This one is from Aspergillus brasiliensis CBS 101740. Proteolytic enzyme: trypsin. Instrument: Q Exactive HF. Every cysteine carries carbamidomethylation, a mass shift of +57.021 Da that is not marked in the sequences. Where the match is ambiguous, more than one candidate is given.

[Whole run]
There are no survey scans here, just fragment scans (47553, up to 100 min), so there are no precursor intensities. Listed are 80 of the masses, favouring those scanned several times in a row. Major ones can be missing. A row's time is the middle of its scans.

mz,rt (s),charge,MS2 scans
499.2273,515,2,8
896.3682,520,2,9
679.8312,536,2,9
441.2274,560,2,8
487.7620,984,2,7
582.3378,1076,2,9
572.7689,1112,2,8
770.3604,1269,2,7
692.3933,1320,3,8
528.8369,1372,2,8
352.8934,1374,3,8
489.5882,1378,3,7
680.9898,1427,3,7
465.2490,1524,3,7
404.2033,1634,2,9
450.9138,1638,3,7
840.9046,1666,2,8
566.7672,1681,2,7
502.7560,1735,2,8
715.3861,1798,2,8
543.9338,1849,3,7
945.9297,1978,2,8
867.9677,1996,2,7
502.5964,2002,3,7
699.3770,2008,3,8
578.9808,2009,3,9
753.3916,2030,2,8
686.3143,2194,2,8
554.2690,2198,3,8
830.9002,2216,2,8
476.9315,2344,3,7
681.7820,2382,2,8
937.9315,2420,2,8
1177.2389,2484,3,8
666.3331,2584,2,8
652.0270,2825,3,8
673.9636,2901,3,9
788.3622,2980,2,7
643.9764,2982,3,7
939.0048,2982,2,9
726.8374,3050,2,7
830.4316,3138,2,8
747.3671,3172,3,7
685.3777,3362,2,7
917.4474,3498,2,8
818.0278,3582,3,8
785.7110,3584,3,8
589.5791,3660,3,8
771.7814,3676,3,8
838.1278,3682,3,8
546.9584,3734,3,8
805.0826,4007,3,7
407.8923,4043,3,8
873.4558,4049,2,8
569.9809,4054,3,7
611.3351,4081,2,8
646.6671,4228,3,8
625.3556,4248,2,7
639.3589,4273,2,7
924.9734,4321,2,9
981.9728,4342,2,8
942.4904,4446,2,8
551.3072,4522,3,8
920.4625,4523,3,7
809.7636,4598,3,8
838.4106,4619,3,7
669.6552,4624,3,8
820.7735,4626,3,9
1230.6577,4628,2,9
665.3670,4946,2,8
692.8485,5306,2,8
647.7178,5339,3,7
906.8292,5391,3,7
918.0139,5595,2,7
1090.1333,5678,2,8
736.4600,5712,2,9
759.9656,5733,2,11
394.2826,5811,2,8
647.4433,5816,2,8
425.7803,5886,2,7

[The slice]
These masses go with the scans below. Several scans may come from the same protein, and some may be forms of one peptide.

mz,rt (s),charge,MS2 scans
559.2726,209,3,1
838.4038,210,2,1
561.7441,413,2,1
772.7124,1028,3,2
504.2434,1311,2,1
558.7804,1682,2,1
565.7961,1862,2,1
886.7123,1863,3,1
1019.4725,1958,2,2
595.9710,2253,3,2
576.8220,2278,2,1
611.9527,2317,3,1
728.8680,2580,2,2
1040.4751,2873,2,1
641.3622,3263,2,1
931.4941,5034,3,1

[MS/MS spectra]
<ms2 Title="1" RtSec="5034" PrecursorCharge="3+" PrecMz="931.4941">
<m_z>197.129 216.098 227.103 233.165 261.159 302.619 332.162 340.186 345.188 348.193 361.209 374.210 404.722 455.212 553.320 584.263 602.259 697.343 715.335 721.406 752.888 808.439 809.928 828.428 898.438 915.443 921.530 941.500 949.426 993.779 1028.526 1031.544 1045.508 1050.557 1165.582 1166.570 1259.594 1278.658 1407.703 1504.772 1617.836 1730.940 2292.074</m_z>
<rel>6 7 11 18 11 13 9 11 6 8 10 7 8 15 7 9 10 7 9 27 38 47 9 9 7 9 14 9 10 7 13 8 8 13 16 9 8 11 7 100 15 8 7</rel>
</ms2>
Fragment matches: 1504.772 (y_13) | 808.439 (y_7) | 752.888 (y_13++) | 721.406 (y_6) | 233.165 (a_2) | 1165.582 (y_10) | 455.212 (int PELD) | 1617.836 (y_14) | 921.530 (y_8) | 1050.557 (y_9) | 340.186 (int IPE) | 1278.658 (y_11) | 227.103 (int PE) | 261.159 (b_2) | 361.209 (y_6++) | 602.259 (int PNTAAM(ox)) | 332.162 (int AM(ox)L) | 348.193 (b_3) | 1730.940 (y_15) | 404.722 (y_7++) | 1031.544 (y_18++) | 1045.508 (b_10-NH3) | 374.210 (int M(ox)LL) | 216.098 (int NT) | 1407.703 (y_12) | 553.320 (y_4)
Top candidate: FLSPNTAAM(ox)LLIPELDEISPAHLQR [99%]
Protein: AB hydrolase-1 domain-containing protein (ASPBRDRAFT_170790, A0A1L9UY89)

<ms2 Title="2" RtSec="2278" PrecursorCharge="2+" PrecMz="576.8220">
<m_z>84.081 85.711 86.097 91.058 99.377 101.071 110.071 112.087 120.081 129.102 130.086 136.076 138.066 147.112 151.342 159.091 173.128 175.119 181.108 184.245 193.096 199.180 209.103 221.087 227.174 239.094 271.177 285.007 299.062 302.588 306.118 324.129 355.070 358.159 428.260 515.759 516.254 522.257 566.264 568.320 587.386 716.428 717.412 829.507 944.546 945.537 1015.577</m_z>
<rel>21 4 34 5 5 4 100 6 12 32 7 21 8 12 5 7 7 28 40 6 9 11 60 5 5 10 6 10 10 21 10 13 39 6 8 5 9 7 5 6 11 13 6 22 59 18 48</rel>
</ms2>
Fragment matches: 110.071 (imm. H) | 209.103 (b_2) | 944.546 (y_8) | 1015.577 (y_9) | 181.108 (a_2) | 86.097 (imm. L/I) | 175.119 (y_1) | 829.507 (y_7) | 324.129 (b_3) | 716.428 (y_6) | 587.386 (y_5) | 199.180 (int II-CO) | 306.118 (b_3-H2O) | 271.177 (y_2-NH3) | 112.087 (imm. R-NH3) | 358.159 (int DLE) | 227.174 (int II)
Top candidate: HADLEVSIIR [99%]
Protein: PWWP domain-containing protein (ASPBRDRAFT_30009, A0A1L9UIT6)

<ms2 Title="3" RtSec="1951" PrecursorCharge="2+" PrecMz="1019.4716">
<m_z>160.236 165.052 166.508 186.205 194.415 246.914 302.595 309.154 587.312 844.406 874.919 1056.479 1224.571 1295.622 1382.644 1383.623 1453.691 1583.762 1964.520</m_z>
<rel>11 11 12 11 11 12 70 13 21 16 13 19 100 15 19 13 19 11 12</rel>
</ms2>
Fragment matches: 1224.571 (y_12) | 587.312 (y_5) | 1382.644 (y_14) | 1453.691 (y_15) | 1056.479 (y_10) | 844.406 (y_8) | 1295.622 (y_13)
Top candidate: AEDTPAASAPAPDAGEPSVER [90%]
Protein: PWWP domain-containing protein (ASPBRDRAFT_30009, A0A1L9UIT6)

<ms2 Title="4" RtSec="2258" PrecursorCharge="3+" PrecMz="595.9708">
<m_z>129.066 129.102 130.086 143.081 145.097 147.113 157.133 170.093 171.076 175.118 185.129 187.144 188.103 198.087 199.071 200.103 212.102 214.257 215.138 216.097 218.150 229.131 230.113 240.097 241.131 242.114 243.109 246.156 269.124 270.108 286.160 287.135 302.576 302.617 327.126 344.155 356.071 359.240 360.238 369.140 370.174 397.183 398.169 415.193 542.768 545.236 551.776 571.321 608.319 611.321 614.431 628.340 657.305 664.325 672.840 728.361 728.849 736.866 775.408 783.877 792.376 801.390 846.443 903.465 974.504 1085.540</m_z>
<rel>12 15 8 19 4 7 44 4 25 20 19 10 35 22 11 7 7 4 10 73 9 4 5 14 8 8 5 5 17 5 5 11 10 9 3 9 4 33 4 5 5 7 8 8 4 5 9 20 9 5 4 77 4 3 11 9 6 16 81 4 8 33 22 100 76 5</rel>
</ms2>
Fragment matches: 157.133 (a_2) | 801.390 (y_14++) | 185.129 (b_2) | 736.866 (y_13++) | 129.102 (y_1-H2O) | 672.840 (y_12++) | 608.319 (y_11++) | 218.150 (y_2) | 551.776 (y_10++) | 728.361 (y_13-NH3++) | 130.086 (y_1-NH3) | 147.113 (y_1) | 145.097 (y_3++) | 542.768 (y_10-H2O++) | 664.325 (y_12-NH3++)
Top candidate: ALEQEIEEREAQAAAK [99%]
Protein: PWWP domain-containing protein (ASPBRDRAFT_30009, A0A1L9UIT6)
Probably co-isolated: NTAGAFGPDLAR/2 at m/z 595.30, with 175.118 (y_1) | 216.097 (b_2) | 246.156 (y_2) | 287.135 (b_3) | 344.155 (b_4) | 359.240 (y_3) | 415.193 (b_5) | 571.321 (y_5) | 628.340 (y_6) | 775.408 (y_7) | 846.443 (y_8) | 903.465 (y_9) | 974.504 (y_10)

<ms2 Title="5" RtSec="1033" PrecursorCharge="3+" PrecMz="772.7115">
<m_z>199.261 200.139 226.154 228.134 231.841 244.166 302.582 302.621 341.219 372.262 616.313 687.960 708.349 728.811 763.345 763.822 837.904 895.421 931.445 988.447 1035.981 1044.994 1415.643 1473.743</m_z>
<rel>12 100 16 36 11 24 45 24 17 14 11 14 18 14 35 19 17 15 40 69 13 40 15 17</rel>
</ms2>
Fragment matches: 200.139 (a_2) | 988.447 (y_18++) | 1044.994 (y_19++) | 228.134 (b_2) | 244.166 (y_2) | 708.349 (y_12++) | 341.219 (b_3) | 837.904 (y_15++) | 226.154 (y_2-H2O) | 895.421 (y_16++) | 372.262 (y_3) | 1035.981 (y_19-H2O++) | 616.313 (y_10++)
Top candidate: NLLDADTTGPSDDKEKEDKPK [90%]
Protein: PWWP domain-containing protein (ASPBRDRAFT_30009, A0A1L9UIT6)

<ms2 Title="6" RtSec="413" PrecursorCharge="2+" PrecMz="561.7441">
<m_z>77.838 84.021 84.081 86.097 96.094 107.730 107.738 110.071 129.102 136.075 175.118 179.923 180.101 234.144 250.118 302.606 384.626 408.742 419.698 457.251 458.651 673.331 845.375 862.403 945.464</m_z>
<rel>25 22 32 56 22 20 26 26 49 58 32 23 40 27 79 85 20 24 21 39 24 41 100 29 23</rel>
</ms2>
Fragment matches: 845.375 (y_8) | 250.118 (a_2) | 136.075 (imm. Y) | 673.331 (y_6) | 457.251 (y_4) | 175.118 (y_1)
Top candidate: NYGDSEGQPR [90%]
Protein: AB hydrolase-1 domain-containing protein (ASPBRDRAFT_170790, A0A1L9UY89)

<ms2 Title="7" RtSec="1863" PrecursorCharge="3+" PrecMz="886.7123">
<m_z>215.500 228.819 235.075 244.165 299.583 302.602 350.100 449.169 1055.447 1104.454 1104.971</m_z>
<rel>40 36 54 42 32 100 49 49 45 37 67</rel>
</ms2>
Fragment matches: 235.075 (b_2) | 449.169 (b_4) | 350.100 (b_3) | 244.165 (y_2)
Top candidate: SM(ox)DVVDDEDVDMDEADEETKKPK picked at isotope +2 [60%]
Protein: PWWP domain-containing protein (ASPBRDRAFT_30009, A0A1L9UIT6), if the peptide is right

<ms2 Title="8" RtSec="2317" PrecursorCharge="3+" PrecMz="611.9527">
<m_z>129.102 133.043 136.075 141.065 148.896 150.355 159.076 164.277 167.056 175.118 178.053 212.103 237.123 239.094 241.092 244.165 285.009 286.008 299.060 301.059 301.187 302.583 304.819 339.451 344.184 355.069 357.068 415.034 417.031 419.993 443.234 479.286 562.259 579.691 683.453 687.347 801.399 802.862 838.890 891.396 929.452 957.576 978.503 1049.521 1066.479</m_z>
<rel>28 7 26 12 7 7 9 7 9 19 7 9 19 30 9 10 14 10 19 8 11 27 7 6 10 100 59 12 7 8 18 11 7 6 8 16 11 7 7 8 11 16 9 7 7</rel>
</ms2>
Fragment matches: 136.075 (imm. Y) | 175.118 (y_1) | 443.234 (y_5) | 687.347 (y_7) | 141.065 (b_2-H2O) | 929.452 (y_9) | 801.399 (y_8) | 344.184 (y_7++) | 159.076 (b_2) | 212.103 (b_3-H2O) | 802.862 (y_15++)
Top candidate: GTAGYNFGHQNPFGGPGR [90%]
Protein: Surfeit locus protein 4 (ASPBRDRAFT_121572, A0A1L9UQF8)

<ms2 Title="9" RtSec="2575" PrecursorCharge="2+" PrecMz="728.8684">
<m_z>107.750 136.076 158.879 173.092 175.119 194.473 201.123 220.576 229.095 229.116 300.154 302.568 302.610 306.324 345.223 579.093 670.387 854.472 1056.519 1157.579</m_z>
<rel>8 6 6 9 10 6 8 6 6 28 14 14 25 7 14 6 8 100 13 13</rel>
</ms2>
Fragment matches: 854.472 (y_8) | 229.116 (b_2) | 300.154 (b_3) | 345.223 (y_3) | 1056.519 (y_10) | 1157.579 (y_11) | 175.119 (y_1) | 173.092 (int AT) | 201.123 (a_2) | 670.387 (y_6)
Top candidate: VEATSDPSPLDAVR [99%]
Protein: Surfeit locus protein 4 (ASPBRDRAFT_121572, A0A1L9UQF8)

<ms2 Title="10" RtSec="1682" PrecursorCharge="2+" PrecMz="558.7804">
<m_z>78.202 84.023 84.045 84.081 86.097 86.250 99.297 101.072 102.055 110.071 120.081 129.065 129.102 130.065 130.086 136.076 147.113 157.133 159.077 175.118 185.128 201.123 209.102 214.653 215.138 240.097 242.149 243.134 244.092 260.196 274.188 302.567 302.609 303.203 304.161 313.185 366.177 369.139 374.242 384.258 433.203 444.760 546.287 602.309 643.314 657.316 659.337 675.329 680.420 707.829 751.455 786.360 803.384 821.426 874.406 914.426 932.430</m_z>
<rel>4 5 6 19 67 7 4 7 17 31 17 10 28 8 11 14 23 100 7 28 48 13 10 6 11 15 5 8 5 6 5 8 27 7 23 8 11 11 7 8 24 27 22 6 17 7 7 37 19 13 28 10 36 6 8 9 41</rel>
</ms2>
Fragment matches: 157.133 (a_2) | 86.097 (imm. L/I) | 185.128 (b_2) | 932.430 (y_7) | 675.329 (y_5) | 803.384 (y_6) | 175.118 (y_1) | 433.203 (y_3) | 304.161 (y_2) | 546.287 (y_4) | 102.055 (imm. E) | 215.138 (int LE-CO) | 786.360 (y_6-NH3) | 914.426 (y_7-H2O) | 243.134 (int LE) | 101.072 (imm. Q) | 657.316 (y_5-H2O) | 84.045 (imm. E-H2O)
Top candidate: ALEQEIEER [99%]
Protein: PWWP domain-containing protein (ASPBRDRAFT_30009, A0A1L9UIT6)

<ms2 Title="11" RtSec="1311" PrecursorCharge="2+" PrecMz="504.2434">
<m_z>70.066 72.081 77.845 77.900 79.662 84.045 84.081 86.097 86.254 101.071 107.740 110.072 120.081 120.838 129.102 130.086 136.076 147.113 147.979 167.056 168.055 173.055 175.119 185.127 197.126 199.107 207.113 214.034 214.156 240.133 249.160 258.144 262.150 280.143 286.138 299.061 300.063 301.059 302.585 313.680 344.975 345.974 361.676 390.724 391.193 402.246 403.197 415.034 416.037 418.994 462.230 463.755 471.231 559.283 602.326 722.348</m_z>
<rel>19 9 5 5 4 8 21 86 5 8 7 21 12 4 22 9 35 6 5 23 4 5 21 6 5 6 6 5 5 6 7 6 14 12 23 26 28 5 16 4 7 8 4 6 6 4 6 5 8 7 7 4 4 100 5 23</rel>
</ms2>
Fragment matches: 559.283 (y_5) | 86.097 (imm. L/I) | 136.076 (imm. Y) | 286.138 (b_3) | 722.348 (y_6) | 175.119 (y_1) | 70.066 (imm. P) | 262.150 (y_2) | 280.143 (y_5++) | 84.045 (imm. E-H2O) | 462.230 (y_4) | 258.144 (a_3) | 391.193 (y_3) | 173.055 (b_2) | 361.676 (y_6++)
Top candidate: GDLYPAESR [99%]
Protein: AB hydrolase-1 domain-containing protein (ASPBRDRAFT_170790, A0A1L9UY89)

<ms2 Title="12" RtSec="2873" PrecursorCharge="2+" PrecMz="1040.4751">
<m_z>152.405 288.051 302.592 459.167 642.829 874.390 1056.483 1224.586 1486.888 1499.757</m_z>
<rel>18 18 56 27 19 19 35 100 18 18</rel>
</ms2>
Fragment matches: 1224.586 (y_12) | 1056.483 (y_10) | 459.167 (b_4)
Top candidate: (ac)-AEDTPAASAPAPDAGEPSVER [60%]
Protein: PWWP domain-containing protein (ASPBRDRAFT_30009, A0A1L9UIT6), if the peptide is right

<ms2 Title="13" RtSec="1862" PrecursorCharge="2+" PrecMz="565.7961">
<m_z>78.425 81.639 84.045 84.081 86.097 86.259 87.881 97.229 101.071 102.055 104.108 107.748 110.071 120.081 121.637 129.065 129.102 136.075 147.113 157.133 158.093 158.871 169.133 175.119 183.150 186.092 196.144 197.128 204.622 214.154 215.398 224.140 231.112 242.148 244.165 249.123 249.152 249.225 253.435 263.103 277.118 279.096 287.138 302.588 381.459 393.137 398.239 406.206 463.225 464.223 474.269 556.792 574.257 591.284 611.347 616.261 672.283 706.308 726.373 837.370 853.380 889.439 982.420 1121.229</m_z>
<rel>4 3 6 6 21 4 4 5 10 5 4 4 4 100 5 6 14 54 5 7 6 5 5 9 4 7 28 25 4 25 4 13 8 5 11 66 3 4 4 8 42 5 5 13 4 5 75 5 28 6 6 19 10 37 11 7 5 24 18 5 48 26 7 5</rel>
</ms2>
Fragment matches: 398.239 (y_4) | 136.075 (imm. Y) | 889.439 (y_8) | 214.154 (a_2) | 86.097 (imm. L/I) | 556.792 (p-H2O++) | 726.373 (y_7) | 129.102 (y_1-H2O) | 224.140 (b_2-H2O) | 611.347 (y_6) | 244.165 (y_2) | 101.071 (a_1) | 616.261 (b_5-H2O) | 84.081 (imm. K-NH3) | 84.045 (imm. Q-NH3) | 242.148 (b_2) | 393.137 (int YDN) | 147.113 (y_1)
Top candidate: QIYDNVPGPK [99%]
Protein: AB hydrolase-1 domain-containing protein (ASPBRDRAFT_170790, A0A1L9UY89)

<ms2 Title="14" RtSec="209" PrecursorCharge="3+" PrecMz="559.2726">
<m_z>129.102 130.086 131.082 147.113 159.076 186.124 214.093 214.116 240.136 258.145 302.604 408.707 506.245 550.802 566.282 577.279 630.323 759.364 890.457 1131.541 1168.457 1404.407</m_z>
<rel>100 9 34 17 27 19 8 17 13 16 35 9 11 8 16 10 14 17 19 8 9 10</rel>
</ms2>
Fragment matches: 129.102 (y_1-H2O) | 131.082 (a_2) | 159.076 (b_2) | 759.364 (y_13++) | 147.113 (y_1) | 566.282 (y_10++) | 258.145 (y_2-H2O) | 630.323 (y_11++) | 506.245 (y_4) | 577.279 (y_5) | 130.086 (y_1-NH3) | 408.707 (y_7-H2O++) | 1131.541 (y_10)
Top candidate: SAEEKPAEEKATEEK [90%]
Protein: PWWP domain-containing protein (ASPBRDRAFT_30009, A0A1L9UIT6)

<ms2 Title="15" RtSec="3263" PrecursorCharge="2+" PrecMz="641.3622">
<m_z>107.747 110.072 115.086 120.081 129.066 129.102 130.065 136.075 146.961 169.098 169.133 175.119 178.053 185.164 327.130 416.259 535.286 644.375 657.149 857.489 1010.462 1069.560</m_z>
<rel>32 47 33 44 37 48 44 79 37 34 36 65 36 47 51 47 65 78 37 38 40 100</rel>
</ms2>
Fragment matches: 1069.560 (y_9) | 644.375 (y_5) | 175.119 (y_1) | 535.286 (y_9++) | 327.130 (int PDN) | 416.259 (y_3) | 185.164 (a_2) | 857.489 (y_7)
Top candidate: IVPDNVLDIQR [99%]
Protein: MoaB/Mog domain-containing protein (ASPBRDRAFT_200456, A0A1L9U590)

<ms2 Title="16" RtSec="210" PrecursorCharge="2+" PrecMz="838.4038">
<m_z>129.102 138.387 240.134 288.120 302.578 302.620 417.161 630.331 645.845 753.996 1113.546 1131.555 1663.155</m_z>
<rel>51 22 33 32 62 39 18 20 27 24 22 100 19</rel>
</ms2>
Fragment matches: 1131.555 (y_10) | 129.102 (y_1-H2O) | 288.120 (b_3) | 1113.546 (y_10-H2O) | 630.331 (y_11++) | 417.161 (b_4)
Top candidate: SAEEKPAEEKATEEK [60%]
Protein: PWWP domain-containing protein (ASPBRDRAFT_30009, A0A1L9UIT6), if the peptide is right

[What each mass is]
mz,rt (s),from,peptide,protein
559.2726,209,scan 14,SAEEKPAEEKATEEK,PWWP domain-containing protein (A0A1L9UIT6)
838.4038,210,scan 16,SAEEKPAEEKATEEK (uncertain),"PWWP domain-containing protein (A0A1L9UIT6), if the peptide is right"
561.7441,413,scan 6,NYGDSEGQPR,AB hydrolase-1 domain-containing protein (A0A1L9UY89)
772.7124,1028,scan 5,NLLDADTTGPSDDKEKEDKPK,PWWP domain-containing protein (A0A1L9UIT6)
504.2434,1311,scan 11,GDLYPAESR,AB hydrolase-1 domain-containing protein (A0A1L9UY89)
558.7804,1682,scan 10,ALEQEIEER,PWWP domain-containing protein (A0A1L9UIT6)
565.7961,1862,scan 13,QIYDNVPGPK,AB hydrolase-1 domain-containing protein (A0A1L9UY89)
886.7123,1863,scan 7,SM(ox)DVVDDEDVDMDEADEETKKPK picked at isotope +2 (uncertain),"PWWP domain-containing protein (A0A1L9UIT6), if the peptide is right"
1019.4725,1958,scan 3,AEDTPAASAPAPDAGEPSVER,PWWP domain-containing protein (A0A1L9UIT6)
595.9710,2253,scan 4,ALEQEIEEREAQAAAK,PWWP domain-containing protein (A0A1L9UIT6)
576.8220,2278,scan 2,HADLEVSIIR,PWWP domain-containing protein (A0A1L9UIT6)
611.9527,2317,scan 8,GTAGYNFGHQNPFGGPGR,Surfeit locus protein 4 (A0A1L9UQF8)
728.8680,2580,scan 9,VEATSDPSPLDAVR,Surfeit locus protein 4 (A0A1L9UQF8)
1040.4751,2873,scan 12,(ac)-AEDTPAASAPAPDAGEPSVER (uncertain),"PWWP domain-containing protein (A0A1L9UIT6), if the peptide is right"
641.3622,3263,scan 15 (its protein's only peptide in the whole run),IVPDNVLDIQR,MoaB/Mog domain-containing protein (A0A1L9U590) (rests on one peptide)
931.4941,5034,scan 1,FLSPNTAAM(ox)LLIPELDEISPAHLQR,AB hydrolase-1 domain-containing protein (A0A1L9UY89)

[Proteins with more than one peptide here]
- Scans 1, 6, 11 and 13: 4 peptides of AB hydrolase-1 domain-containing protein (ASPBRDRAFT_170790, A0A1L9UY89). These scans cover residues 19-27, 66-75 and 228-262 of its 300 residues.
- Scans 2, 3, 4, 5, 10 and 14: 6 peptides of PWWP domain-containing protein (ASPBRDRAFT_30009, A0A1L9UIT6). These scans cover residues 2-22, 306-321, 490-499, 537-557 and 647-661 of its 667 residues. Scans 7, 12 and 16 may belong here too.
- Scans 8 and 9: 2 peptides of Surfeit locus protein 4 (ASPBRDRAFT_121572, A0A1L9UQF8). These scans cover residues 6-37 of its 303 residues.